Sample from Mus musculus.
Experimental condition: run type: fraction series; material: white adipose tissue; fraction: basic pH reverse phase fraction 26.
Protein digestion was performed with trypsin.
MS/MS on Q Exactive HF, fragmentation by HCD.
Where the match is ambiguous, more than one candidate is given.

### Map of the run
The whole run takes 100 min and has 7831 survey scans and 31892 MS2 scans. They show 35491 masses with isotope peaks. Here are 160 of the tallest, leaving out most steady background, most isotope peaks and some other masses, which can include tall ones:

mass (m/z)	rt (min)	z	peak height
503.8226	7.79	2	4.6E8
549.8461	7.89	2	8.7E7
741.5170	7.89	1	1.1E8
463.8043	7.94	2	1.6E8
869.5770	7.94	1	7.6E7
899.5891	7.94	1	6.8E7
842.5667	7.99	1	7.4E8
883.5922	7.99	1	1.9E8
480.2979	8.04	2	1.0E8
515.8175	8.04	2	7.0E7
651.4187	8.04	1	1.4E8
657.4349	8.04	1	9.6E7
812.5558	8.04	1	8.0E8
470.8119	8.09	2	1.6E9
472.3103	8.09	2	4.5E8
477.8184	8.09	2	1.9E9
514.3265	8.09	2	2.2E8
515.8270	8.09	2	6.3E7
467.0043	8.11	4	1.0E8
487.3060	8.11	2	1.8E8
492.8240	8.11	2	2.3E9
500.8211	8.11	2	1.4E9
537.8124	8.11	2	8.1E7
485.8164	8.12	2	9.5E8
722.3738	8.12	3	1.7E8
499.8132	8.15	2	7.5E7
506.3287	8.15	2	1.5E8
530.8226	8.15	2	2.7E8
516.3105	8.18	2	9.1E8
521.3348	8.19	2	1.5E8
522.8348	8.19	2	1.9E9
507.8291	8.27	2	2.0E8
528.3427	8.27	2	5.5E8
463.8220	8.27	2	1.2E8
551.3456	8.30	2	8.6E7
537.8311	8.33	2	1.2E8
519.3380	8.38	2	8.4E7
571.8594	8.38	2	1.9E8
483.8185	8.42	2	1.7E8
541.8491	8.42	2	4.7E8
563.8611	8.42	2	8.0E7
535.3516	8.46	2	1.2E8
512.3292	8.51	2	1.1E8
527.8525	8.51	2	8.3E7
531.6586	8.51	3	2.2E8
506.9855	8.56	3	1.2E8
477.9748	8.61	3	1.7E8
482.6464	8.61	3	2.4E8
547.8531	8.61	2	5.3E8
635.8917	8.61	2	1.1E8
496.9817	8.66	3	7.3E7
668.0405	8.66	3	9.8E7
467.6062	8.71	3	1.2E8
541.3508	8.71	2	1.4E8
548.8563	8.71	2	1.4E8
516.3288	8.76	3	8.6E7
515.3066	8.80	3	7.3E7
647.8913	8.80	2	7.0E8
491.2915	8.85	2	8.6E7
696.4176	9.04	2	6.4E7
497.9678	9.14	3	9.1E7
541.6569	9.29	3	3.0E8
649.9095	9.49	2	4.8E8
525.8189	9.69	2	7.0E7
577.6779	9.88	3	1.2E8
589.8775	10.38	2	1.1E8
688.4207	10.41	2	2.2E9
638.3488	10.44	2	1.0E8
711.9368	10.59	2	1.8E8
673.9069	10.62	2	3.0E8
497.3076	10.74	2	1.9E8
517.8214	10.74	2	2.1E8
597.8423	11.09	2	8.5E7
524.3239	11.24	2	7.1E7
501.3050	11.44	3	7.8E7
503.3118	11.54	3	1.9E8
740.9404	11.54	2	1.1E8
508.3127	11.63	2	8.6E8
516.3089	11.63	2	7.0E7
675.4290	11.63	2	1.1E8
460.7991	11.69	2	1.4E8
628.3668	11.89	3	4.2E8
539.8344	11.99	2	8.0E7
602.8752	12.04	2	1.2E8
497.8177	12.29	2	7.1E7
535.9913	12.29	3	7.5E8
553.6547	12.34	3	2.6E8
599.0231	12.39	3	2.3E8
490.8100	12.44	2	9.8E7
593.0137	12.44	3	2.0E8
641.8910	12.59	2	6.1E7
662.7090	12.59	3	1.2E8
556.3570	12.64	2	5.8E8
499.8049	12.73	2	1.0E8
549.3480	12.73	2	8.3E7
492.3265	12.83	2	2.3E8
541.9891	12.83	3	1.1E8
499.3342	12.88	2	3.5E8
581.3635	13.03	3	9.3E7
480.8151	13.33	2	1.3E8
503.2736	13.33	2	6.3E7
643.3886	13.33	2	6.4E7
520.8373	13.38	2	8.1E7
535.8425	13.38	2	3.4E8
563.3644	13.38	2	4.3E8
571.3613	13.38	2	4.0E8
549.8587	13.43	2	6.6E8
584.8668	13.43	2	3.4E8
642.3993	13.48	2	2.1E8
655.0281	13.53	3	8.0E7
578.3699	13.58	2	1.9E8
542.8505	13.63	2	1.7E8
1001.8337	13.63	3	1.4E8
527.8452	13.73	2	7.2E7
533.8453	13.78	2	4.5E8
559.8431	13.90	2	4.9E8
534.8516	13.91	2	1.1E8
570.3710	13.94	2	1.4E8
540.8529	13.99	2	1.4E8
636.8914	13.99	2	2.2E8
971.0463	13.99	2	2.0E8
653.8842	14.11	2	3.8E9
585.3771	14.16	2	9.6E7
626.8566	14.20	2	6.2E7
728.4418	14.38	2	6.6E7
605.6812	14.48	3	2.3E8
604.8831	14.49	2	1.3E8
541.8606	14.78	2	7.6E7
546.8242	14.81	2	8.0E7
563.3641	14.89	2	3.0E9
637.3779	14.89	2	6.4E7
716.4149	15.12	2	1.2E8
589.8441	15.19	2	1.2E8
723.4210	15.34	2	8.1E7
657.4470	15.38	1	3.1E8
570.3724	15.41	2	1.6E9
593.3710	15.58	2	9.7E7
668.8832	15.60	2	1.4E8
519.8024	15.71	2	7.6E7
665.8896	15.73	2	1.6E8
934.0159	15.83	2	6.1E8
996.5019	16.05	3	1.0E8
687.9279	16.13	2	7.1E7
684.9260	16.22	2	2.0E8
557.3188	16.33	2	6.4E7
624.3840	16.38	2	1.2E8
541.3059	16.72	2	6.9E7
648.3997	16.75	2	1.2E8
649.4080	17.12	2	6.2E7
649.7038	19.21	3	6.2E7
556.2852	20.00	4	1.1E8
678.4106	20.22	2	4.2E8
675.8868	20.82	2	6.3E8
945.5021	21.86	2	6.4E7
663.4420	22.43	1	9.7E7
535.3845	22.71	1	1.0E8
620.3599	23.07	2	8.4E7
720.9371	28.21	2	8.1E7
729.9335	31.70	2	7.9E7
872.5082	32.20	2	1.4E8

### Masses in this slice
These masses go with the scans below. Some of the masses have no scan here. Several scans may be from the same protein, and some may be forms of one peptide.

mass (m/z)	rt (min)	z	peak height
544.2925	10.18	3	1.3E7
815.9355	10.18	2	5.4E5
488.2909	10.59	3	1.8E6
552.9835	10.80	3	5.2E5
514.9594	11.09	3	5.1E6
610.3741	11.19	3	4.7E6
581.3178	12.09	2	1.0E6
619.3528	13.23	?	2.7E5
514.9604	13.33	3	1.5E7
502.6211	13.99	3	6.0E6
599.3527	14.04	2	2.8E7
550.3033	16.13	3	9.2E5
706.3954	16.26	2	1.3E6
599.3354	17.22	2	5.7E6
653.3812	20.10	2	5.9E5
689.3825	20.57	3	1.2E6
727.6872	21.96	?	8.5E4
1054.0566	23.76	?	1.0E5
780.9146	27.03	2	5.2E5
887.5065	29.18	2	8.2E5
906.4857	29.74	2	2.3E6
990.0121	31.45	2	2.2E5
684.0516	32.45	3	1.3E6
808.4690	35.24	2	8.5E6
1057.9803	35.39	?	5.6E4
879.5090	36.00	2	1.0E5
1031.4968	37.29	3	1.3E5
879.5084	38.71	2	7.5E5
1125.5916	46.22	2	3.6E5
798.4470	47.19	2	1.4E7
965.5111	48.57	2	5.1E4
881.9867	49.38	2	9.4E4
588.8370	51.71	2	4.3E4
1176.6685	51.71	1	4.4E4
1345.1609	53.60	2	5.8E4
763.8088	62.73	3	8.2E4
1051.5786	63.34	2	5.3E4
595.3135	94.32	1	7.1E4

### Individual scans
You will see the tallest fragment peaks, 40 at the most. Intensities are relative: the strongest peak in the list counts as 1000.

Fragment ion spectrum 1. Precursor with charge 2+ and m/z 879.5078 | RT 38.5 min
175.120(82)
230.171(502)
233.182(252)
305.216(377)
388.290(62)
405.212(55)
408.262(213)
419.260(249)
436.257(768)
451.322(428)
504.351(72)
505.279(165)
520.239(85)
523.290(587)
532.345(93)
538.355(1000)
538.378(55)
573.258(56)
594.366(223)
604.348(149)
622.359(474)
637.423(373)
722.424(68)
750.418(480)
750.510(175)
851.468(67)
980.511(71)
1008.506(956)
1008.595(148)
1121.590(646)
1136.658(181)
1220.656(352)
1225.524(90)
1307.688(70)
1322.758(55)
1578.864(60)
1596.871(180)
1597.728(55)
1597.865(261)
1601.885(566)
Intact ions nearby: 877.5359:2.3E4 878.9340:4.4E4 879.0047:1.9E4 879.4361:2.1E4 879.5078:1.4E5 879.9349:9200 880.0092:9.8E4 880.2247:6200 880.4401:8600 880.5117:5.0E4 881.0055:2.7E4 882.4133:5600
Ion assignments:
ion	m/z
y1	451.322
y2	538.355
y3	637.423
y4	750.510
y6	1008.595
y7	1136.658
y9	1322.758
b1	436.257
b2	523.290
b3	622.359
b4	750.418
b6	1008.506
b7	1121.590
b8	1220.656
b9	1307.688
b2-18	505.279
b3-18	604.348
a1	408.262
a3	594.366
a4	722.424
a6	980.511
whole tag	305.216
Likeliest peptide: [TMTpro]-MSVQEEIVSK[TMTpro], almost certain
Protein: Cysteine-rich secretory protein 1 (Crisp1, Q03401)

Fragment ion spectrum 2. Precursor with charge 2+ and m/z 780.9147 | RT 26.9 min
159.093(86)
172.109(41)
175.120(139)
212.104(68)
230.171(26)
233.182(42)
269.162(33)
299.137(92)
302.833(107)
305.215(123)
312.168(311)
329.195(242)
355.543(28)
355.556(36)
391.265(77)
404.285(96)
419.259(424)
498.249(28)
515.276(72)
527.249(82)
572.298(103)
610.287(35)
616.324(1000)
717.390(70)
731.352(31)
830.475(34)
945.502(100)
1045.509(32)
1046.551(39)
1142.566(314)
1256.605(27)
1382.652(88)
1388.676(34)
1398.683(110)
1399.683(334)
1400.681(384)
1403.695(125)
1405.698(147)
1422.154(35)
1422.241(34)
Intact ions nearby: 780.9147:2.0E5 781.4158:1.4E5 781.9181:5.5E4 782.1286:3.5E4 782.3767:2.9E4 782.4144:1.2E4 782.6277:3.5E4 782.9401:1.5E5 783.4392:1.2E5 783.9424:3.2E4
Ion assignments:
ion	m/z
y1	175.120
y3	329.195
y4	515.276
y5	616.324
y6	731.352
y9	1045.509
y10	1142.566
b1	419.259
b4	717.390
b5	830.475
b6	945.502
b7	1046.551
y3-17	312.168
y4-17	498.249
a1	391.265
internal PN	212.104
internal PNS	299.137
internal PNSID	527.249
imm W	159.093
whole tag	305.215
Likeliest peptide: [TMTpro]-NPNSIDTWPGR, almost certain
Protein: Uroplakin-3b (Upk3b, Q80YF6)

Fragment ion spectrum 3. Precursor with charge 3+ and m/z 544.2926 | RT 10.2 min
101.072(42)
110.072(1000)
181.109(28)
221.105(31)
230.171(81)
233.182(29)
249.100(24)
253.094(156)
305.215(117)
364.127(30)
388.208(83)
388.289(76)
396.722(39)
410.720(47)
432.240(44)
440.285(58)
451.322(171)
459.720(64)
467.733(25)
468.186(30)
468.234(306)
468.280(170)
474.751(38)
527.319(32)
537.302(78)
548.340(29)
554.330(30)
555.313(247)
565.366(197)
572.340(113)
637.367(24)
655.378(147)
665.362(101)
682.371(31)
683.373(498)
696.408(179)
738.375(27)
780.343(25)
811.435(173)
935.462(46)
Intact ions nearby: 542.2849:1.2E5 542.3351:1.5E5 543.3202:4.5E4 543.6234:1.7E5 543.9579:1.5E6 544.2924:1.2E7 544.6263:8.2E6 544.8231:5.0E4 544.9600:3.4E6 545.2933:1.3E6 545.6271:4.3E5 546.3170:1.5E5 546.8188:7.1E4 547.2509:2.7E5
Ion assignments:
ion	m/z
y1	451.322
y2	565.366
y3	696.408
y4	811.435
y5(2+)	474.751
b1	468.280
b2	555.313
b3	683.373
b4(2+)	410.720
b5	935.462
b5(2+)	468.234
y2-17	548.340
b2-18	537.302
b3-18	665.362
b5-17(2+)	459.720
a1	440.285
a2	527.319
a3	655.378
internal HD	253.094
internal SQHD	468.186
imm Q	101.072
imm H	110.072
whole tag	305.215
Likeliest peptide: [TMTpro]-YSQHDMNK[TMTpro], almost certain
Protein: Annexin A1 (Anxa1, P10107)

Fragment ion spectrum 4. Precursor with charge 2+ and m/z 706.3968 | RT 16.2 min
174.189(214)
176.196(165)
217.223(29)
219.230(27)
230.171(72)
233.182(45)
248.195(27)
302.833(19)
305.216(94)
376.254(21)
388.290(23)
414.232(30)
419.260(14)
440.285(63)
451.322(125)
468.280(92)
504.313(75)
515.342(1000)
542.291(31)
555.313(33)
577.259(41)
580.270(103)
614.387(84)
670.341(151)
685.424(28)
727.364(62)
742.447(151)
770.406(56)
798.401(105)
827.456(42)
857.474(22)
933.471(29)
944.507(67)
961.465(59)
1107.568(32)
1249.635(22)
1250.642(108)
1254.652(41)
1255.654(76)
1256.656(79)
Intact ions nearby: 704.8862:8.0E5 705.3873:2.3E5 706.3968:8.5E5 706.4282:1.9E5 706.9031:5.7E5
Ion assignments:
ion	m/z
y1	451.322
y2	614.387
y3	685.424
y4	742.447
y5	857.474
y6	944.507
b1	468.280
b2	555.313
b3	670.341
b4	727.364
b5	798.401
b6	961.465
a1	440.285
a5	770.406
a6	933.471
whole tag	305.216
Likeliest peptide: [TMTpro]-YSDGAYK[TMTpro], almost certain
Protein: CKLF-like MARVEL transmembrane domain-containing protein 3 (Cmtm3, Q99LJ5)

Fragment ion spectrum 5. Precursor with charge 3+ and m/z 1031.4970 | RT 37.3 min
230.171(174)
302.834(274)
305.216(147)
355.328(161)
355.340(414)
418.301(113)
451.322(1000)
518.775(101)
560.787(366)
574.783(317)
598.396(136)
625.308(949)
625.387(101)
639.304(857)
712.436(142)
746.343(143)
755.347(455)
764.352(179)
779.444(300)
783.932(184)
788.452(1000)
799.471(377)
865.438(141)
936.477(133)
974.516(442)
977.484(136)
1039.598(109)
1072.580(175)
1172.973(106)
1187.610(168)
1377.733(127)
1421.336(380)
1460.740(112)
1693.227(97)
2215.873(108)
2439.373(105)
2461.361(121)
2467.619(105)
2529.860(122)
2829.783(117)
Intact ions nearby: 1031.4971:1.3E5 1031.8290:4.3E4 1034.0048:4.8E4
Ion assignments:
ion	m/z
y1	451.322
y2	598.396
y3	712.436
y4	799.471
y6	1072.580
b8	865.438
b9	936.477
whole tag	305.216
Likeliest peptide: [TMTpro]-AGGSGSGSAM[Oxidation]EEYSVSENSWSNFK[TMTpro], highly likely
Protein: Seminal vesicle secretory protein 5 (Svs5, P30933)

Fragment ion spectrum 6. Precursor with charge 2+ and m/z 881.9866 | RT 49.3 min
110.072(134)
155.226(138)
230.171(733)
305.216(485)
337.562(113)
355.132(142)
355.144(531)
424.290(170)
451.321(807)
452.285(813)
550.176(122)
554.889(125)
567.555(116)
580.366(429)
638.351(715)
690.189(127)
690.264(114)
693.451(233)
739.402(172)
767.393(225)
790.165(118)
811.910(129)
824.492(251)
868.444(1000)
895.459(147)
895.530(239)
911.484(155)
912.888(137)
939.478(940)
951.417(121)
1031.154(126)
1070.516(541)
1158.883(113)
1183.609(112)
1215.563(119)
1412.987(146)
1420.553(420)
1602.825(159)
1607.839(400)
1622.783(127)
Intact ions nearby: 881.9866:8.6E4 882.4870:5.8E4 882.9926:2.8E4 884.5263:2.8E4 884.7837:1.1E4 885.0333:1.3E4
Ion assignments:
ion	m/z
y1	451.321
y2	580.366
y3	693.451
y4	824.492
y5	895.530
b1	452.285
b3	638.351
b4	767.393
b5	868.444
b6	939.478
b7	1070.516
b8	1183.609
a1	424.290
a4	739.402
a6	911.484
whole tag	305.216
Likeliest peptide: [TMTpro]-FADETAMLEK[TMTpro], almost certain
Protein: Prolyl-tRNA synthetase associated domain-containing protein 1 (Prorsd1, Q9D820)

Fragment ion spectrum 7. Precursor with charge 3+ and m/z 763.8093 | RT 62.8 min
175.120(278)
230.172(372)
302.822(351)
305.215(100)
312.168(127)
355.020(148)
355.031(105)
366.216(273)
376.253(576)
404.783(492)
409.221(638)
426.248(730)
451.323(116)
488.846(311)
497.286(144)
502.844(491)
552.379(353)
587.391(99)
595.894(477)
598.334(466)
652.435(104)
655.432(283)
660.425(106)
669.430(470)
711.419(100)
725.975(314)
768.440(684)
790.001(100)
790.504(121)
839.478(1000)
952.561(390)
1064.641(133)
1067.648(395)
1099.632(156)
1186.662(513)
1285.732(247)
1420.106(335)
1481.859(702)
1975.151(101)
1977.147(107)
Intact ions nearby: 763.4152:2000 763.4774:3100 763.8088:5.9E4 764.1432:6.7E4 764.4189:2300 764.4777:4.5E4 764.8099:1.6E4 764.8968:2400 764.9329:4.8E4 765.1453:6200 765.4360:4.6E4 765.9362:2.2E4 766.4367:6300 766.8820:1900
Ion assignments:
ion	m/z
y1	175.120
y4	426.248
y5	497.286
y6	598.334
y7	711.419
y8	768.440
y9	839.478
y10	952.561
y11	1099.632
y12	1186.662
y13	1285.732
y15	1481.859
b1	376.253
b2(2+)	404.783
b4(2+)	502.844
b5(2+)	552.379
b6(2+)	595.894
b7(2+)	669.430
b8(2+)	725.975
b10(2+)	790.001
y3-17	312.168
y4-17	409.221
b7-18(2+)	660.425
whole tag	305.215
b10(2+)+i	790.504
Likeliest peptide: [TMTpro]-AK[TMTpro]PVVSFIAGITAPPGR, almost certain
Protein: Succinate--CoA ligase [ADP/GDP-forming] subunit alpha, mitochondrial (Suclg1, Q9WUM5)

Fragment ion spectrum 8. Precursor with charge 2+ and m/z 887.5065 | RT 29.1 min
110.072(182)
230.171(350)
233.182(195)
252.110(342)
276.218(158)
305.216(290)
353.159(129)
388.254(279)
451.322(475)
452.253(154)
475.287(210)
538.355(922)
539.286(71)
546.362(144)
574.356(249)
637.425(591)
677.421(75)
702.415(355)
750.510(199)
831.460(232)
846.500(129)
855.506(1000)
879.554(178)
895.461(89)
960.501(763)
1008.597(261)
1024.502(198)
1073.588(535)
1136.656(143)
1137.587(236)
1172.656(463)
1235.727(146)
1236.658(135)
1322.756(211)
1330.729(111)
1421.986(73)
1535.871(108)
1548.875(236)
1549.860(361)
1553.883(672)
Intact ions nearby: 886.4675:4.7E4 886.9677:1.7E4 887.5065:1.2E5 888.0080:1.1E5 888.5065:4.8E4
Relative to scan 1, the neutral mass is about 16.00 Da heavier. Recurring here: scan 1's y1, y2, y3, y4, y6, y7 and y9. Moved by the same mass: that scan's b1 to 452.253, b2 to 539.286, b6 to 1024.502, b7 to 1137.587, b8 to 1236.658.
Ion assignments:
ion	m/z
y1	451.322
y2	538.355
y3	637.425
y4	750.510
y5	879.554
y6	1008.597
y7	1136.656
y8	1235.727
y9	1322.756
b1	452.253
b2	539.286
b5	895.461
b6	1024.502
b7	1137.587
b8	1236.658
b2-64	475.287
b3-64	574.356
b4-64	702.415
b5-64	831.460
b6-64	960.501
b7-64	1073.588
b8-64	1172.656
parent-64(2+)	855.506
whole tag	305.216
Likeliest peptide: [TMTpro]-M[Oxidation]SVQEEIVSK[TMTpro], almost certain
Protein: Cysteine-rich secretory protein 1 (Crisp1, Q03401)

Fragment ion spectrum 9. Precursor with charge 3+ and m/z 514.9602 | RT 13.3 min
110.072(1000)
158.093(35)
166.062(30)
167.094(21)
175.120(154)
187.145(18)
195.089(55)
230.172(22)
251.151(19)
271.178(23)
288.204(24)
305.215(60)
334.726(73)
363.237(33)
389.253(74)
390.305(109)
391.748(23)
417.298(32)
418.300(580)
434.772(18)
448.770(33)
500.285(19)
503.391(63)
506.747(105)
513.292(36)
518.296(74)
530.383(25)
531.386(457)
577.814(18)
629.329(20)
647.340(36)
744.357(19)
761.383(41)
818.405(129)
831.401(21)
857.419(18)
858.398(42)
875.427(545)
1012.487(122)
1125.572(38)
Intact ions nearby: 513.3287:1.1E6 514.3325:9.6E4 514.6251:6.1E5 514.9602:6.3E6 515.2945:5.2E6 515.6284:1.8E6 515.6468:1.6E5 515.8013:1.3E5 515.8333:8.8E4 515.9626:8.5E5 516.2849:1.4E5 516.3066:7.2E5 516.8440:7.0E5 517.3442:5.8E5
Ion assignments:
ion	m/z
y1	175.120
y2	288.204
y3	389.253
y4	518.296
y5	647.340
y6	761.383
y7	818.405
y8	875.427
y9	1012.487
y9(2+)	506.747
y10	1125.572
b1	418.300
b2	531.386
b3(2+)	334.726
b4(2+)	363.237
b5(2+)	391.748
b6(2+)	448.770
b7(2+)	513.292
b8(2+)	577.814
y1-17	158.093
y2-17	271.178
y4-18	500.285
y5-18	629.329
y6-17	744.357
y8-18	857.419
y8-17	858.398
a1	390.305
a2	503.391
internal HG-28	167.094
internal HG	195.089
internal IH	251.151
imm H	110.072
whole tag	305.215
Likeliest peptide: [TMTpro]-LIHGGNEETLR, almost certain
Protein: Carnitine O-palmitoyltransferase 2, mitochondrial (Cpt2, P52825)

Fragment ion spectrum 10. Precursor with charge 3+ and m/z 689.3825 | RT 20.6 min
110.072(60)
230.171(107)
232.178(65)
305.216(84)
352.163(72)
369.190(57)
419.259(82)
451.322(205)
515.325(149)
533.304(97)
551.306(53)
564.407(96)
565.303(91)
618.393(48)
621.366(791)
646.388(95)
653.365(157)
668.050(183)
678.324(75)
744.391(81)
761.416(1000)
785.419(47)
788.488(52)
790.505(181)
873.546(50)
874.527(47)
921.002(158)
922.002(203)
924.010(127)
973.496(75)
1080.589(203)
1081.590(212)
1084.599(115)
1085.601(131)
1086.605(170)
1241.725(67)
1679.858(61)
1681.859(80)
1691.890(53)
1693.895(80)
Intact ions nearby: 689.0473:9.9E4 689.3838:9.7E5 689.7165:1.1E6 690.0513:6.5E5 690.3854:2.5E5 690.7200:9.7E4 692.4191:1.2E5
Ion assignments:
ion	m/z
y1	451.322
y2	564.407
y4	790.505
y8(2+)	653.365
b1	419.259
b2	533.304
b3	646.388
b4	761.416
b6	973.496
b7(2+)	565.303
y5-64	873.546
y8-64	1241.725
y8-64(2+)	621.366
b4-17	744.391
a3	618.393
parent-64(3+)	668.050
internal PDR	369.190
whole tag	305.216
Likeliest peptide: [TMTpro]-NNLDPDRM[Oxidation]PEIK[TMTpro], almost certain
Protein: Ecto-ADP-ribosyltransferase 3 (Art3, Q8R2G4)

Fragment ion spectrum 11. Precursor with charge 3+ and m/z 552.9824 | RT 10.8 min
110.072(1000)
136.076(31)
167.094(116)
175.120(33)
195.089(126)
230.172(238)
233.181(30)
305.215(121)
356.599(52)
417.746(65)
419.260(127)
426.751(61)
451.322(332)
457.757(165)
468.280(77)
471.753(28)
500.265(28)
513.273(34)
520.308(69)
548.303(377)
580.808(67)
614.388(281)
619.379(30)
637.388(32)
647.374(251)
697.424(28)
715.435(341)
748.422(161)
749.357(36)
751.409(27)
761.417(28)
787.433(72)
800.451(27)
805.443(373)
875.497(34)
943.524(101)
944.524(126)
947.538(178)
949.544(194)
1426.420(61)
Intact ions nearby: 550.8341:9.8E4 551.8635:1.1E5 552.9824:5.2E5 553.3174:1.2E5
Ion assignments:
ion	m/z
y1	451.322
y2	614.388
y3	715.435
y4(2+)	426.751
b1	419.260
b2	548.303
b3	647.374
b4	748.422
b5	805.443
b6(2+)	471.753
y3-18	697.424
y4-18(2+)	417.746
b5-18	787.433
b7-18(2+)	513.273
a2	520.308
a3	619.379
internal GH-28	167.094
internal GH	195.089
imm H	110.072
imm Y	136.076
whole tag	305.215
Likeliest peptide: [TMTpro]-NEVTGHTYK[TMTpro], almost certain
Protein: DENN domain-containing protein 5A (Dennd5a, Q6PAL8)

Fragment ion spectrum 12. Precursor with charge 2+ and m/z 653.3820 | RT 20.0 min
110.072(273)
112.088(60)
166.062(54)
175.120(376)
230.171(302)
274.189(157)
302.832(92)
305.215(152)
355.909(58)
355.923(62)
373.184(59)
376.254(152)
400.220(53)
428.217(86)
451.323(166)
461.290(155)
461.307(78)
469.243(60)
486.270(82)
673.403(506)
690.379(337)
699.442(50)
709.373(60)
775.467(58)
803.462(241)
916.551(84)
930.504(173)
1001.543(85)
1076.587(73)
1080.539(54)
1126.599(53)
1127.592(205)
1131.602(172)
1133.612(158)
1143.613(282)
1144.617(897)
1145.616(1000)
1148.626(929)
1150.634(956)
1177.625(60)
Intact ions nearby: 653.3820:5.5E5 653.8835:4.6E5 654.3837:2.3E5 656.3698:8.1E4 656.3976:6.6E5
Ion assignments:
ion	m/z
y1	175.120
y6	673.403
y9	930.504
b1	376.254
b5	690.379
b6	803.462
b7	916.551
y3-17	373.184
y4-17	486.270
a6	775.467
imm R-17	112.088
whole tag	305.215
Likeliest peptide: [TMTpro]-AGAEGILTNR, almost certain
Protein: Proto-oncogene vav (Vav1, P27870)

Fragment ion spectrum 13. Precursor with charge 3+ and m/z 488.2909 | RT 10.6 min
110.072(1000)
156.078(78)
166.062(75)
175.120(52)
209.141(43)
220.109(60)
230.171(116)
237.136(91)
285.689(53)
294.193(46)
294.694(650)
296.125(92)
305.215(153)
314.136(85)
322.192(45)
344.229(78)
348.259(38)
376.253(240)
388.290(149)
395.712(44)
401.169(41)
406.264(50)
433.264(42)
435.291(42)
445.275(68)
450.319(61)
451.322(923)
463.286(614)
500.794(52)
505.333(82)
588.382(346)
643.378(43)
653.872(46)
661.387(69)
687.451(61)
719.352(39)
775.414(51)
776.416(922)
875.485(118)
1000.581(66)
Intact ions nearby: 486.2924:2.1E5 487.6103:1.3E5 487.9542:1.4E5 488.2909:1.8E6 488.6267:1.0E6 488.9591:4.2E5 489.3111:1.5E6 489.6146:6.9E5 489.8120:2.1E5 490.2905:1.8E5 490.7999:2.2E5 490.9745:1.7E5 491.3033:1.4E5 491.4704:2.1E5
Ion assignments:
ion	m/z
y1	451.322
y2	588.382
y2(2+)	294.694
y3	687.451
y3(2+)	344.229
y6	1000.581
y6(2+)	500.794
b1	376.253
b2	463.286
b4	661.387
b5	776.416
b6	875.485
b2-18	445.275
b4-18	643.378
a1	348.259
a2	435.291
internal VH-28	209.141
internal VH	237.136
internal PTD-18	296.125
internal PTD	314.136
internal SPTD	401.169
imm H	110.072
whole tag	305.215
Likeliest peptide: [TMTpro]-ASPTDVHK[TMTpro], almost certain
Protein: Phostensin (Ppp1r18, Q8BQ30)

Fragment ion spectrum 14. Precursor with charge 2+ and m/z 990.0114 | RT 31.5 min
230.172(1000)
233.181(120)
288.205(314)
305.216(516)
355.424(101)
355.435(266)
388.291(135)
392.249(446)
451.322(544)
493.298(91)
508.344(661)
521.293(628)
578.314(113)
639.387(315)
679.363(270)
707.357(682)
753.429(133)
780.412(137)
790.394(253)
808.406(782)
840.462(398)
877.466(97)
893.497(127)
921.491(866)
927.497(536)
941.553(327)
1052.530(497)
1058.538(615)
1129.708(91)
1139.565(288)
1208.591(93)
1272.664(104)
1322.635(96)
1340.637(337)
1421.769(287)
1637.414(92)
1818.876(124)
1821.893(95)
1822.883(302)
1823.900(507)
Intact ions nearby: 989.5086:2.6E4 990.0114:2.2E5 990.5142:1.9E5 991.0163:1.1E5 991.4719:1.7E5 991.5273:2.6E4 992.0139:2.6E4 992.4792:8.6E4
Ion assignments:
ion	m/z
y1	451.322
y2	508.344
y3	639.387
y4	753.429
y5	840.462
y6	927.497
y7	1058.538
y9	1272.664
b1	392.249
b2	521.293
b3	578.314
b4	707.357
b5	808.406
b6	921.491
b7	1052.530
b8	1139.565
b10	1340.637
b5-18	790.394
b9-18	1208.591
b10-18	1322.635
a2	493.298
a4	679.363
a5	780.412
a6	893.497
whole tag	305.216
Likeliest peptide: [TMTpro]-SEGETIMSSNMGK[TMTpro], almost certain
Protein: Coatomer subunit delta (Arcn1, Q5XJY5)

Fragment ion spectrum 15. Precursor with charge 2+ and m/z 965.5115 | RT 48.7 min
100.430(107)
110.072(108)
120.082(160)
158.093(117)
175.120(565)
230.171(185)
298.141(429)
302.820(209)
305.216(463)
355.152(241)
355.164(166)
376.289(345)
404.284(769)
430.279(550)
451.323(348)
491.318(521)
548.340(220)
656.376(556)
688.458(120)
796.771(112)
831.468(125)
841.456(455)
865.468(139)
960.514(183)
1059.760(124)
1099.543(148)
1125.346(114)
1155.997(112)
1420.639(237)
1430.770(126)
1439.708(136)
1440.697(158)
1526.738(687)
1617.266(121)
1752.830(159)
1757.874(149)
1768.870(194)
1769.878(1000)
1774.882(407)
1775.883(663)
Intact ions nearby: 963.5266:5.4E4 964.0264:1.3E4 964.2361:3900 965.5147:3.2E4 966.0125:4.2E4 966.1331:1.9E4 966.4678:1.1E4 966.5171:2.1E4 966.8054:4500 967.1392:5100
Ion assignments:
ion	m/z
y1	175.120
y4	430.279
y6	656.376
y8	841.456
y10	1099.543
y13	1439.708
y14	1526.738
b1	404.284
b2	491.318
b3	548.340
b5	831.468
b6	960.514
y1-17	158.093
a1	376.289
internal PEA	298.141
whole tag	305.216
Likeliest peptide: [TMTpro]-VSGPWEEANPEALAR, almost certain
Protein: Latent-transforming growth factor beta-binding protein 4 (Ltbp4, Q8K4G1)

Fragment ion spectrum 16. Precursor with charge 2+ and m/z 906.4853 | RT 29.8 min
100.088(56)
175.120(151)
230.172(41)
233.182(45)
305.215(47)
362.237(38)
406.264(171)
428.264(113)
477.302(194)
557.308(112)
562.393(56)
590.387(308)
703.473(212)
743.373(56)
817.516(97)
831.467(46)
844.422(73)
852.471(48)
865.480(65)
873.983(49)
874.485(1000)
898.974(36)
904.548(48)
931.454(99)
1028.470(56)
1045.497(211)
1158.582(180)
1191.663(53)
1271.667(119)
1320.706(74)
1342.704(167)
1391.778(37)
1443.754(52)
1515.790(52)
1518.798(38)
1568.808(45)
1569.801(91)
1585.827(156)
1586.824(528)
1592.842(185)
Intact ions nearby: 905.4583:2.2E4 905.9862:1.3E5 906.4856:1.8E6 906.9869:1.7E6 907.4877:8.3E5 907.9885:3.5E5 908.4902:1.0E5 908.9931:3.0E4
Ion assignments:
ion	m/z
y1	175.120
b1	406.264
b2	477.302
b3	590.387
b4	703.473
b5	817.516
b6	904.548
b9	1191.663
b10	1320.706
y4-64	428.264
y5-64	557.308
y7-64	743.373
y8-64	844.422
y9-64	931.454
y10-64	1045.497
y11-64	1158.582
y12-64	1271.667
y13-64	1342.704
a3	562.393
parent-64(2+)	874.485
whole tag	305.215
Likeliest peptide: [TMTpro]-TALINSTGEEVAM[Oxidation]R, almost certain
Protein: Prelamin-A/C (Lmna, P48678)

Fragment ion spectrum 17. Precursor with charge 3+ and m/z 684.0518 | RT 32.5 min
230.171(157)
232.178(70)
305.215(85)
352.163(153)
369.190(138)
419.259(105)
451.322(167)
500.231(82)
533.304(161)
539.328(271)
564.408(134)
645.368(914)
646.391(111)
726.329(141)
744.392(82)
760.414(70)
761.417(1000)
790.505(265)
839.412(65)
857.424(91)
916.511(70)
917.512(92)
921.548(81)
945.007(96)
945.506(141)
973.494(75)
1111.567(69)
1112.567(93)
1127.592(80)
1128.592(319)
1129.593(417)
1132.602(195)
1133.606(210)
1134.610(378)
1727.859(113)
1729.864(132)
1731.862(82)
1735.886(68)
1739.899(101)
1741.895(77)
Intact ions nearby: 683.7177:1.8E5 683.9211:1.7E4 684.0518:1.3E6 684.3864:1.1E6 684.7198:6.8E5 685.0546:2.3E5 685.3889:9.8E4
Relative to scan 10, the neutral mass is about 15.99 Da lighter. The peaks in common include scan 10's b1, b2, b3, b4, b6, y1, y2 and y4. Shifted by that mass, divided by the ion's charge: that scan's y8(2+) to 645.368.
Ion assignments:
ion	m/z
y1	451.322
y2	564.408
y4	790.505
y5	921.548
y6(2+)	539.328
y8(2+)	645.368
b1	419.259
b2	533.304
b3	646.391
b4	761.417
b6	973.494
b7	1129.593
b4-17	744.392
b7-17	1112.567
a6	945.506
internal PDR	369.190
internal PDRM	500.231
internal PDRMPE	726.329
whole tag	305.215
Likeliest peptide: [TMTpro]-NNLDPDRMPEIK[TMTpro], almost certain
Protein: Ecto-ADP-ribosyltransferase 3 (Art3, Q8R2G4)

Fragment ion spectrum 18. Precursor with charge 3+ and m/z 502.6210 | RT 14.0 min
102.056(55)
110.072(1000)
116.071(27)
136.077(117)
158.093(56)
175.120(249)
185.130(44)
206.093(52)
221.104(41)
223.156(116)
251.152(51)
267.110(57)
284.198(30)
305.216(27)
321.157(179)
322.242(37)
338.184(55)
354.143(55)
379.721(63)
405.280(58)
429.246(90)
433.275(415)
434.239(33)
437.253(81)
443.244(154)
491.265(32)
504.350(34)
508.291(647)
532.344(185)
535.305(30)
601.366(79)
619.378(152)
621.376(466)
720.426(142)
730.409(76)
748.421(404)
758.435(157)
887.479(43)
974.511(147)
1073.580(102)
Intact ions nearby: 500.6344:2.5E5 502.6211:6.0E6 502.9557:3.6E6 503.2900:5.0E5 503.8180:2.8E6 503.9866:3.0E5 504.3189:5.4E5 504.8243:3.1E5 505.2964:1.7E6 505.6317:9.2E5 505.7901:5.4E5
Ion assignments:
ion	m/z
y1	175.120
y2	338.184
y3	437.253
y4	508.291
y5	621.376
y6	758.435
y6(2+)	379.721
y7	887.479
y8	974.511
y9	1073.580
b1	433.275
b2	532.344
b3	619.378
b4	748.421
b5(2+)	443.244
b7(2+)	535.305
y1-17	158.093
y2-17	321.157
y4-17	491.265
b3-18	601.366
b4-18	730.409
b5-18(2+)	434.239
a1	405.280
a2	504.350
a4	720.426
internal IA	185.130
internal HI-28	223.156
internal HI	251.152
internal EH	267.110
internal IAV	284.198
internal SEH	354.143
imm E	102.056
imm H	110.072
imm Y	136.077
whole tag	305.216
Likeliest peptide: [TMTpro]-QVSEHIAVYR, almost certain
Protein: Selenoprotein P (Selenop, P70274)

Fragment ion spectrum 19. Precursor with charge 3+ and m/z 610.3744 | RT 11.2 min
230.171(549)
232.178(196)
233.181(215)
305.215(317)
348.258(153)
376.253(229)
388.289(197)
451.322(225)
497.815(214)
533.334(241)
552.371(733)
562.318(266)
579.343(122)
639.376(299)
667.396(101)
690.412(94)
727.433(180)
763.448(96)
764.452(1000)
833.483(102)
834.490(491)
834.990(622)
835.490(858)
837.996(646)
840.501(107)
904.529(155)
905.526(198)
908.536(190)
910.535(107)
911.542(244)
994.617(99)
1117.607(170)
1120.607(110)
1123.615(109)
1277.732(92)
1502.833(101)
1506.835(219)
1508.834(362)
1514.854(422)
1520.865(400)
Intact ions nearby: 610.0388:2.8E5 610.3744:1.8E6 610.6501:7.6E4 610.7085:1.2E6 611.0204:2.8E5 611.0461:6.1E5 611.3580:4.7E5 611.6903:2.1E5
Ion assignments:
ion	m/z
y1	451.322
y2	552.371
y3	667.396
y4	764.452
y5	835.490
y8(2+)	727.433
b1	376.253
b3	562.318
b4	994.617
b4(2+)	497.815
b5(2+)	533.334
b7	1277.732
b7(2+)	639.376
y7-17(2+)	690.412
a1	348.258
whole tag	305.215
Likeliest peptide: [TMTpro]-AGEK[TMTpro]APDTK[TMTpro], almost certain
Protein: Large ribosomal subunit protein eL6 (Rpl6, P47911)

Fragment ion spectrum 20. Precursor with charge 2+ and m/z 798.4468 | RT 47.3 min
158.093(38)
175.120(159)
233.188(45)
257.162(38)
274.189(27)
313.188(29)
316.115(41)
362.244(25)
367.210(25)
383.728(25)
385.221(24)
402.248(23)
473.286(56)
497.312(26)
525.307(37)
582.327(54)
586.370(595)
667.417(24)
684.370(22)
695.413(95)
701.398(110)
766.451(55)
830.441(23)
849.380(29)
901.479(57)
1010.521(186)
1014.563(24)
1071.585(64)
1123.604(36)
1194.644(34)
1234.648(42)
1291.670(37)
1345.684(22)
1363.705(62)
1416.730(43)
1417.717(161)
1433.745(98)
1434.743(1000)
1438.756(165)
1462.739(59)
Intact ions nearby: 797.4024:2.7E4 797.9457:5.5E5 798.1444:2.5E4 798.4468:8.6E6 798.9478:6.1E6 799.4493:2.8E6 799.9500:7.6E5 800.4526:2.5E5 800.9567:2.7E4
Ion assignments:
ion	m/z
y1	175.120
y2	274.189
y3	402.248
y4	473.286
y5	586.370
y6	701.398
y7	830.441
y8	901.479
y9	1014.563
y10	1071.585
y11	1234.648
b2	525.307
b3	582.327
b4	695.413
b5	766.451
b7	1010.521
b8	1123.604
b9	1194.644
y1-17	158.093
y2-17	257.162
y3-17	385.221
y6-17	684.370
a2	497.312
a4	667.417
internal LAQ	313.188
internal AED	316.115
Likeliest peptide: [TMTpro]-GYGLAEDLAQVR, almost certain
Protein: Seminal vesicle secretory protein 3A (Svs3a, F2Z472)

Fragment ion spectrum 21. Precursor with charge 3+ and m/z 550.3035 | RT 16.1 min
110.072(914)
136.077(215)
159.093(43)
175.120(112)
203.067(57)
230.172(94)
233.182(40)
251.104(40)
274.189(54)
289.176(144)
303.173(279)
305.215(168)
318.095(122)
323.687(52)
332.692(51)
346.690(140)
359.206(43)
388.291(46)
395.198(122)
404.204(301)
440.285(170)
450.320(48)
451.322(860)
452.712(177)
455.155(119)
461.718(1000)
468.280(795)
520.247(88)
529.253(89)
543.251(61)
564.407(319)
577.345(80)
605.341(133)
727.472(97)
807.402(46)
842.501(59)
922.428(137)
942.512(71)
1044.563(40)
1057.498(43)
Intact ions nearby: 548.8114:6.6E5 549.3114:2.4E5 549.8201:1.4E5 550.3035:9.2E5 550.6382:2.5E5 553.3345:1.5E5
Ion assignments:
ion	m/z
y1	451.322
y2	564.407
y3	727.472
y4	842.501
y6	1044.563
b1	468.280
b2	605.341
b2(2+)	303.173
b3(2+)	346.690
b4	807.402
b4(2+)	404.204
b5	922.428
b5(2+)	461.718
b6(2+)	543.251
b4-18(2+)	395.198
b5-18(2+)	452.712
a1	440.285
a2	577.345
internal SD	203.067
internal SDD	318.095
internal HSDD	455.155
imm H	110.072
imm Y	136.077
whole tag	305.215
Likeliest peptide: [TMTpro]-YHSDDYIK[TMTpro], almost certain
Protein: Histone deacetylase 1 (Hdac1, O09106)

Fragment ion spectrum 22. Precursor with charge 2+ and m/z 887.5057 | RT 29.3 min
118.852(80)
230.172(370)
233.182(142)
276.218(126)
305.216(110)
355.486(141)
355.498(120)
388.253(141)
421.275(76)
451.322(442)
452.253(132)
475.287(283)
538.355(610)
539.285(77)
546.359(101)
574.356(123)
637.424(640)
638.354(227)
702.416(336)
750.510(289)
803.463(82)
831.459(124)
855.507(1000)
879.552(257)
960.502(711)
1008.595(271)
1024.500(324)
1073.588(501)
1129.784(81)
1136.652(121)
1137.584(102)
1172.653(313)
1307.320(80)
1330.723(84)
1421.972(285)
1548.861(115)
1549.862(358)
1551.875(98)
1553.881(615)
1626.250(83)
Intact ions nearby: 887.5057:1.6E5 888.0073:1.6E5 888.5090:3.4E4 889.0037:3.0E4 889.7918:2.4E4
Same precursor as scan 8 and at about the same time. The peaks in common include scan 8's b7, y1, y2, y3, y4, y5, y6 and y7.
Ion assignments:
ion	m/z
y1	451.322
y2	538.355
y3	637.424
y4	750.510
y5	879.552
y6	1008.595
y7	1136.652
b1	452.253
b2	539.285
b3	638.354
b6	1024.500
b7	1137.584
b2-64	475.287
b3-64	574.356
b4-64	702.416
b5-64	831.459
b6-64	960.502
b7-64	1073.588
b8-64	1172.653
parent-64(2+)	855.507
whole tag	305.216
Likeliest peptide: [TMTpro]-M[Oxidation]SVQEEIVSK[TMTpro], almost certain
Protein: Cysteine-rich secretory protein 1 (Crisp1, Q03401)

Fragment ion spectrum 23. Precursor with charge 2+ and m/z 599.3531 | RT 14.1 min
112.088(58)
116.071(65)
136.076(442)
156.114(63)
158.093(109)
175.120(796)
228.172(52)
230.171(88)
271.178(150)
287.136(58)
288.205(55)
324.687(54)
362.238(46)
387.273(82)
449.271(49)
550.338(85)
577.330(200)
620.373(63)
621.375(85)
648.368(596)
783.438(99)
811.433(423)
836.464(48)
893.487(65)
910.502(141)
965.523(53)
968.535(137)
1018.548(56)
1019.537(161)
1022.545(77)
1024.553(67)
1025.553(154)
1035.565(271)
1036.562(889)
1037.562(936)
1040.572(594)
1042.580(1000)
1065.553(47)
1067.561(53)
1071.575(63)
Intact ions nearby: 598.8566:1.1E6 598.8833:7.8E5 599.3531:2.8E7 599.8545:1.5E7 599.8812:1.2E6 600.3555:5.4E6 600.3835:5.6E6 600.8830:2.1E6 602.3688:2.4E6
Ion assignments:
ion	m/z
y1	175.120
y2	288.205
y3	387.273
y4	550.338
y5	621.375
y7	836.464
b1	362.238
b2	449.271
b3	577.330
b4	648.368
b5	811.433
b6	910.502
y1-17	158.093
y2-17	271.178
a4	620.373
a5	783.438
internal SQA	287.136
imm R-17	112.088
imm Y	136.076
Likeliest peptide: [TMTpro]-GSQAYVLR, almost certain
Protein: Acyl-CoA dehydrogenase family member 11 (Acad11, Q80XL6)

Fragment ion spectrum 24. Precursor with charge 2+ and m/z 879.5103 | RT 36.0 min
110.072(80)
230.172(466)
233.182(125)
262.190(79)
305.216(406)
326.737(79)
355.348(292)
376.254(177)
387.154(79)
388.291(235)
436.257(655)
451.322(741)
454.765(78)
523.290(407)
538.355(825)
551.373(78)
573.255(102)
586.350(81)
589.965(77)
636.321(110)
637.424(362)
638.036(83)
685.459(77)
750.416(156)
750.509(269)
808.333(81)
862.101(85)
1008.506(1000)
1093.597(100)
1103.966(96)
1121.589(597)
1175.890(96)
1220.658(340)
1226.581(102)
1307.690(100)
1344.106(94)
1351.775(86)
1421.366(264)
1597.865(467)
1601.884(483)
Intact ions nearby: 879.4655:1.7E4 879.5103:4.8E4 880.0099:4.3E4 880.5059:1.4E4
The same precursor as scan 1, but 3 min earlier. Shared peaks include scan 1's b6, b7, b8, b9, y1, y2, y3 and y4.
Ion assignments:
ion	m/z
y1	451.322
y2	538.355
y3	637.424
y4	750.509
b1	436.257
b2	523.290
b4	750.416
b6	1008.506
b7	1121.589
b8	1220.658
b9	1307.690
a7	1093.597
internal QEE	387.154
whole tag	305.216
Likeliest peptide: [TMTpro]-MSVQEEIVSK[TMTpro], almost certain
Protein: Cysteine-rich secretory protein 1 (Crisp1, Q03401)

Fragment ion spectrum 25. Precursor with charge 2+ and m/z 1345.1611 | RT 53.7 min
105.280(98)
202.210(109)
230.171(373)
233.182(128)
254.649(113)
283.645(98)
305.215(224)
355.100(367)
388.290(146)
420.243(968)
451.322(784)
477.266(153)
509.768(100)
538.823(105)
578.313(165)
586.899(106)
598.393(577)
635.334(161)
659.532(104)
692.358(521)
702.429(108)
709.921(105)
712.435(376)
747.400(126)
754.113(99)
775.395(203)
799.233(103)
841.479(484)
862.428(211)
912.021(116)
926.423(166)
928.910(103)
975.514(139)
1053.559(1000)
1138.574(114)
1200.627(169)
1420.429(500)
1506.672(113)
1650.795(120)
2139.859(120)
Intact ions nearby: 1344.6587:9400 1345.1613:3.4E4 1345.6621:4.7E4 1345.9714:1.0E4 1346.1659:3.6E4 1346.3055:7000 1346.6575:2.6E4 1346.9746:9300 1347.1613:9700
Ion assignments:
ion	m/z
y1	451.322
y2	598.393
y3	712.435
y4	841.479
y6	1053.559
y7	1200.627
y11	1650.795
b1	420.243
b2	477.266
b3	578.313
b4	635.334
b5	692.358
b7	926.423
b6-64	775.395
b7-64	862.428
b8-64	975.514
b9-64	1138.574
whole tag	305.215
Likeliest peptide: [TMTpro]-DGTGGM[Oxidation]SIYGETFPDENFK[TMTpro], almost certain
Protein: Peptidyl-prolyl cis-trans isomerase C (Ppic, P30412)

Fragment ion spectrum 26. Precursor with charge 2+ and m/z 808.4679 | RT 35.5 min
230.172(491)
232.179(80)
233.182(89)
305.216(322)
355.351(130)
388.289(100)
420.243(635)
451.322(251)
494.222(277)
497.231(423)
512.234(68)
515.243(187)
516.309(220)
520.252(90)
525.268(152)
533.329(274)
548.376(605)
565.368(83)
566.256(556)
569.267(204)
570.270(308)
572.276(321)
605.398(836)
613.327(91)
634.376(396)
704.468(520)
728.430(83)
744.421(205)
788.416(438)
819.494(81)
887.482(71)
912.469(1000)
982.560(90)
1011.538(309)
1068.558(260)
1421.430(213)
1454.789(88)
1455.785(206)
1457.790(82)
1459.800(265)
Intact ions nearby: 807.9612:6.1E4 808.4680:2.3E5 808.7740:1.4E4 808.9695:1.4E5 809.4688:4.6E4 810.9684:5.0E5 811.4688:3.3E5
Ion assignments:
ion	m/z
y1	451.322
y2	548.376
y3	605.398
y4	704.468
y5	819.494
y6	982.560
b1	420.243
b2	533.329
b3	634.376
b5	912.469
b6	1011.538
b7	1068.558
whole tag	305.216
Likeliest peptide: [TMTpro]-DLTYDVGPK[TMTpro], almost certain
Protein: Cysteine-rich secretory protein 1 (Crisp1, Q03401)

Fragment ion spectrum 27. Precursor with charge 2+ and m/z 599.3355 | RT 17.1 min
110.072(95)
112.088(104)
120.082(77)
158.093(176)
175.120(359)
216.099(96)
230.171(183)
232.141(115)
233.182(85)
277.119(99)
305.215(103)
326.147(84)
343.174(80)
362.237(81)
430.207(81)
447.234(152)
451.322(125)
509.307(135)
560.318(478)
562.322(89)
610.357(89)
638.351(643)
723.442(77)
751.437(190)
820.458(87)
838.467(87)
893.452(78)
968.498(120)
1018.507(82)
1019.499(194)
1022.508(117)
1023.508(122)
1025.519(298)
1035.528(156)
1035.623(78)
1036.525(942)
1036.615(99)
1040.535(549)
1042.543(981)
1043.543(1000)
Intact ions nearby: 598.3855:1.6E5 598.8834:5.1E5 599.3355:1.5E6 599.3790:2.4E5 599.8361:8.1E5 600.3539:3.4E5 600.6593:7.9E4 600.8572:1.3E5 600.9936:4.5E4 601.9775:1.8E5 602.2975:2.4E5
Ion assignments:
ion	m/z
y1	175.120
y2	232.141
y4	447.234
y5	560.318
b1	362.237
b2	509.307
b3	638.351
b4	751.437
b5	838.467
y1-17	158.093
y3-17	343.174
y4-17	430.207
b5-18	820.458
a3	610.357
a4	723.442
imm R-17	112.088
imm F	120.082
whole tag	305.215
Likeliest peptide: [TMTpro]-GFEISQGR, almost certain
Protein: Acyl-CoA dehydrogenase family member 11 (Acad11, Q80XL6)

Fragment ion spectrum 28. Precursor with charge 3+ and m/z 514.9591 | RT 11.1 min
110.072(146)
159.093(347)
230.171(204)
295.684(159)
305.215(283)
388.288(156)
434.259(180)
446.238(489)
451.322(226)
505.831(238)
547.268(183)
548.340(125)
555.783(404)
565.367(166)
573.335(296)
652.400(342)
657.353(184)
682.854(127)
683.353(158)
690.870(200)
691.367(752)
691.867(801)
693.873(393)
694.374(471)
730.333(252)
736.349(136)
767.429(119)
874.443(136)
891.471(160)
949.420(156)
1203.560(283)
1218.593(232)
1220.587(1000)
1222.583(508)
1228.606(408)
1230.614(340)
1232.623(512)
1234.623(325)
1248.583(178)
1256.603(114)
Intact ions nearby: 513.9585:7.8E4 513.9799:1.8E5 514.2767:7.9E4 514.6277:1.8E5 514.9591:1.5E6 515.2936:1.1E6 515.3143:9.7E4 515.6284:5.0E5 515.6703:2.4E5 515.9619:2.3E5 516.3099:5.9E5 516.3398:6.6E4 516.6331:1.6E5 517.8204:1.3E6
Ion assignments:
ion	m/z
y1	451.322
y2	565.367
y3	652.400
y4	767.429
b1	434.259
b2(2+)	295.684
b4	891.471
b4(2+)	446.238
y2-17	548.340
b2-17	573.335
b4-17	874.443
imm W	159.093
whole tag	305.215
Likeliest peptide: [TMTpro]-ERWDSNK[TMTpro], almost certain
Protein: Coagulation factor XIII A chain (F13a1, Q8BH61)

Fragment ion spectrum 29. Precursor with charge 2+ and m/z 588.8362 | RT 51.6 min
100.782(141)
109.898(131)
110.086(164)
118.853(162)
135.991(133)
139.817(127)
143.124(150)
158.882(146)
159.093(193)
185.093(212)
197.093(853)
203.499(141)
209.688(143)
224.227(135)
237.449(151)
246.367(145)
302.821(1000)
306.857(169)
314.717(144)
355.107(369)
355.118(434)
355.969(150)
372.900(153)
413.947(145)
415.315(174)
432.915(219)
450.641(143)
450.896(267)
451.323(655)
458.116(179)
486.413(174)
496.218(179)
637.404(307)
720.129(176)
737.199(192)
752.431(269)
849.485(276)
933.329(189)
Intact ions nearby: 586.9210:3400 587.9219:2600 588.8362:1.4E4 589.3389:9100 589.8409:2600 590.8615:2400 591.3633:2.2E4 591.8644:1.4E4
Ion assignments:
ion	m/z
y1	451.323
y2	637.404
y3	752.431
y4	849.485
b2-18	197.093
imm W	159.093
Likeliest peptide: [Acetyl]-TAIPDWK[TMTpro], almost certain
Protein: Phostensin (Ppp1r18, Q8BQ30)

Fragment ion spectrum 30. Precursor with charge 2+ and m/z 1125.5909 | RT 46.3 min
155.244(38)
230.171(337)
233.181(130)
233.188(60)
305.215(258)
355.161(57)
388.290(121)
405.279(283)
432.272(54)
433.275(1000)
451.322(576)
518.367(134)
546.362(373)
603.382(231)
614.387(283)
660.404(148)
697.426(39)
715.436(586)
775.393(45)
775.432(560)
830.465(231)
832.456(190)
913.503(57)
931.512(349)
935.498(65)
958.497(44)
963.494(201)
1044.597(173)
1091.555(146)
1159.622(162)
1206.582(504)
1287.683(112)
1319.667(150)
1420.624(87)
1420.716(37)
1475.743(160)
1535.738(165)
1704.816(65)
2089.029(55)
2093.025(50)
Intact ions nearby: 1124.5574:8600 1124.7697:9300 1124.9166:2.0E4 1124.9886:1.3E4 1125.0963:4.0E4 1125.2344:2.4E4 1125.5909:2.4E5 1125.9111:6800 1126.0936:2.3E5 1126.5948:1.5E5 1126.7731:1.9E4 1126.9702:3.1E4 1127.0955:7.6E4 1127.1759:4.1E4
Ion assignments:
ion	m/z
y1	451.322
y2	614.387
y3	715.436
y4	830.465
y5	931.512
y6	1044.597
y7	1159.622
y8	1287.683
y10	1475.743
y13	1704.816
b1	433.275
b2	546.362
b3	603.382
b4	660.404
b5	775.432
b6	832.456
b7	963.494
b8	1091.555
b9	1206.582
b10	1319.667
b11	1420.716
b12	1535.738
y3-18	697.426
y5-18	913.503
a1	405.279
a2	518.367
a7	935.498
whole tag	305.215
Likeliest peptide: [TMTpro]-QIGGDGMQDITDTYK[TMTpro], almost certain
Protein: Coagulation factor XIII A chain (F13a1, Q8BH61)

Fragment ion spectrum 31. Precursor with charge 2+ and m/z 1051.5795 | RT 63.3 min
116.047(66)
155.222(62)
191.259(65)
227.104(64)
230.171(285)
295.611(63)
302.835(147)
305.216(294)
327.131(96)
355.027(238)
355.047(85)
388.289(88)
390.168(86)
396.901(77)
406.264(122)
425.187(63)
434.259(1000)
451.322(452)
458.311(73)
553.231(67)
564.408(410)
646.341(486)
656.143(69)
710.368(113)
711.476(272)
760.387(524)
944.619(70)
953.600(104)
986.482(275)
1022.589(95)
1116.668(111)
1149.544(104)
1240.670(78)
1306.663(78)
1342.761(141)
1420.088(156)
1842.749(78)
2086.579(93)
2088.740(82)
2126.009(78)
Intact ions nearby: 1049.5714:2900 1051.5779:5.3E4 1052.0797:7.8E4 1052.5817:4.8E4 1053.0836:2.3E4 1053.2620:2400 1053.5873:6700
Ion assignments:
ion	m/z
y1	451.322
y2	564.408
y3	711.476
y5	953.600
y6	1116.668
y8	1342.761
b1	434.259
b3	646.341
b4	760.387
b6	986.482
b7	1149.544
a1	406.264
internal PE	227.104
internal PDN	327.131
internal PEY	390.168
internal PDNPE	553.231
whole tag	305.216
Likeliest peptide: [TMTpro]-EPDNPEYLEFLK[TMTpro], almost certain
Protein: Atrial natriuretic peptide receptor 1 (Npr1, P18293)

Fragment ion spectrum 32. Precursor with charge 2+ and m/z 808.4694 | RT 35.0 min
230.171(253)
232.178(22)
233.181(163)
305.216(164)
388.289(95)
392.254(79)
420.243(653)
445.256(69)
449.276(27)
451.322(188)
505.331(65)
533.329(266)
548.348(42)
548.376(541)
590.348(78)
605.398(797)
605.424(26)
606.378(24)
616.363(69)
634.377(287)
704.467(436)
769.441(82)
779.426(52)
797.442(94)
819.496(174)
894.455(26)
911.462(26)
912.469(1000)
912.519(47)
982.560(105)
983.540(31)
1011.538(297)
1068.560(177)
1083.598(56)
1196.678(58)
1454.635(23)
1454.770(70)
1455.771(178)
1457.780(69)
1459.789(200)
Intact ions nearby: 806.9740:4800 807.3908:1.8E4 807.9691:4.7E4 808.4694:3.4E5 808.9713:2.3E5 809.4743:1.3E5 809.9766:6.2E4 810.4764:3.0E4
Same precursor as scan 26 and at about the same time. The peaks in common include scan 26's b6, b7, y1, y2, y3, y4, y5 and y6.
Ion assignments:
ion	m/z
y1	451.322
y2	548.376
y3	605.398
y4	704.467
y5	819.496
y6	982.560
y7	1083.598
b1	420.243
b2	533.329
b3	634.377
b4	797.442
b5	912.469
b6	1011.538
b7	1068.560
b3-18	616.363
b4-18	779.426
b5-18	894.455
a2	505.331
a3	606.378
a4	769.441
a6	983.540
whole tag	305.216
Likeliest peptide: [TMTpro]-DLTYDVGPK[TMTpro], almost certain
Protein: Cysteine-rich secretory protein 1 (Crisp1, Q03401)

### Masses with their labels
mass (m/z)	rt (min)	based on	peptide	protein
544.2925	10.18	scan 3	[TMTpro]-YSQHDMNK[TMTpro]	Anxa1
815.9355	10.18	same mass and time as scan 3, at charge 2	[TMTpro]-YSQHDMNK[TMTpro]	Anxa1
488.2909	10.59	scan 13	[TMTpro]-ASPTDVHK[TMTpro]	Ppp1r18
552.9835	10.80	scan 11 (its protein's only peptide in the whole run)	[TMTpro]-NEVTGHTYK[TMTpro]	Dennd5a (rests on one peptide)
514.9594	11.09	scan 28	[TMTpro]-ERWDSNK[TMTpro]	F13a1
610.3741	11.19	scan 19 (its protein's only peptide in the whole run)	[TMTpro]-AGEK[TMTpro]APDTK[TMTpro]	Rpl6 (rests on one peptide)
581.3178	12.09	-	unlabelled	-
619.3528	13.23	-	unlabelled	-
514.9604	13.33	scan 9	[TMTpro]-LIHGGNEETLR	Cpt2
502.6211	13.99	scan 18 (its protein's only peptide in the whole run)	[TMTpro]-QVSEHIAVYR	Selenop (rests on one peptide)
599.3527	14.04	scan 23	[TMTpro]-GSQAYVLR	Acad11
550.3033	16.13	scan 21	[TMTpro]-YHSDDYIK[TMTpro]	Hdac1
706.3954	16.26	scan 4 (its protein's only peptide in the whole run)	[TMTpro]-YSDGAYK[TMTpro]	Cmtm3 (rests on one peptide)
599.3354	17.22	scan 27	[TMTpro]-GFEISQGR	Acad11
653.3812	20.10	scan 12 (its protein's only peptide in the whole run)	[TMTpro]-AGAEGILTNR	Vav1 (rests on one peptide)
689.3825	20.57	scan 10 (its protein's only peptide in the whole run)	[TMTpro]-NNLDPDRM[Oxidation]PEIK[TMTpro]	Art3 (rests on one peptide)
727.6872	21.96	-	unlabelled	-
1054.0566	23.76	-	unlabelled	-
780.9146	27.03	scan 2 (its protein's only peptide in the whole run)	[TMTpro]-NPNSIDTWPGR	Upk3b (rests on one peptide)
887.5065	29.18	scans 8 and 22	[TMTpro]-M[Oxidation]SVQEEIVSK[TMTpro]	Crisp1
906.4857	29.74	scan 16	[TMTpro]-TALINSTGEEVAM[Oxidation]R	Lmna
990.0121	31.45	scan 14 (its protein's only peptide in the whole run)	[TMTpro]-SEGETIMSSNMGK[TMTpro]	Arcn1 (rests on one peptide)
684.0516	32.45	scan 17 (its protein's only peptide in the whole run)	[TMTpro]-NNLDPDRMPEIK[TMTpro]	Art3 (rests on one peptide)
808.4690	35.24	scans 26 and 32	[TMTpro]-DLTYDVGPK[TMTpro]	Crisp1
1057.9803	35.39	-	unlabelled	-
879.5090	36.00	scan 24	[TMTpro]-MSVQEEIVSK[TMTpro]	Crisp1
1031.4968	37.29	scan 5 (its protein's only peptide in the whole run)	[TMTpro]-AGGSGSGSAM[Oxidation]EEYSVSENSWSNFK[TMTpro]	Svs5 (rests on one peptide)
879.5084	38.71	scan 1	[TMTpro]-MSVQEEIVSK[TMTpro]	Crisp1
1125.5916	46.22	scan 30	[TMTpro]-QIGGDGMQDITDTYK[TMTpro]	F13a1
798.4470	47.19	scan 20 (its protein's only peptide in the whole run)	[TMTpro]-GYGLAEDLAQVR	Svs3a (rests on one peptide)
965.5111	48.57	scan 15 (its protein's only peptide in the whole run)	[TMTpro]-VSGPWEEANPEALAR	Ltbp4 (rests on one peptide)
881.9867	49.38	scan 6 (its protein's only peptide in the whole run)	[TMTpro]-FADETAMLEK[TMTpro]	Prorsd1 (rests on one peptide)
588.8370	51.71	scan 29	[Acetyl]-TAIPDWK[TMTpro]	Ppp1r18
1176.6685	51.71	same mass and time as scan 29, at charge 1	[Acetyl]-TAIPDWK[TMTpro]	Ppp1r18
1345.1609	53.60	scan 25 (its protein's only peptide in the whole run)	[TMTpro]-DGTGGM[Oxidation]SIYGETFPDENFK[TMTpro]	Ppic (rests on one peptide)
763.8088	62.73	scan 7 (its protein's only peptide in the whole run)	[TMTpro]-AK[TMTpro]PVVSFIAGITAPPGR	Suclg1 (rests on one peptide)
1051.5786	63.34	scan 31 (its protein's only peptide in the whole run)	[TMTpro]-EPDNPEYLEFLK[TMTpro]	Npr1 (rests on one peptide)
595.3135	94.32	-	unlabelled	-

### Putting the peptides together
- Scans 1, 8, 22, 24, 26 and 32: 2 peptides of Cysteine-rich secretory protein 1 (Crisp1, Q03401). These scans cover residues 36-45 and 122-130 of its 244 residues.
- Scans 13 and 29: 2 peptides of Phostensin (Ppp1r18, Q8BQ30). These scans cover residues 2-8 and 233-240 of its 594 residues.
- Scans 23 and 27: 2 peptides of Acyl-CoA dehydrogenase family member 11 (Acad11, Q80XL6). These scans cover residues 61-68 and 619-626 of its 779 residues.
- Scans 28 and 30: 2 peptides of Coagulation factor XIII A chain (F13a1, Q8BH61). These scans cover residues 56-62 and 469-483 of its 732 residues.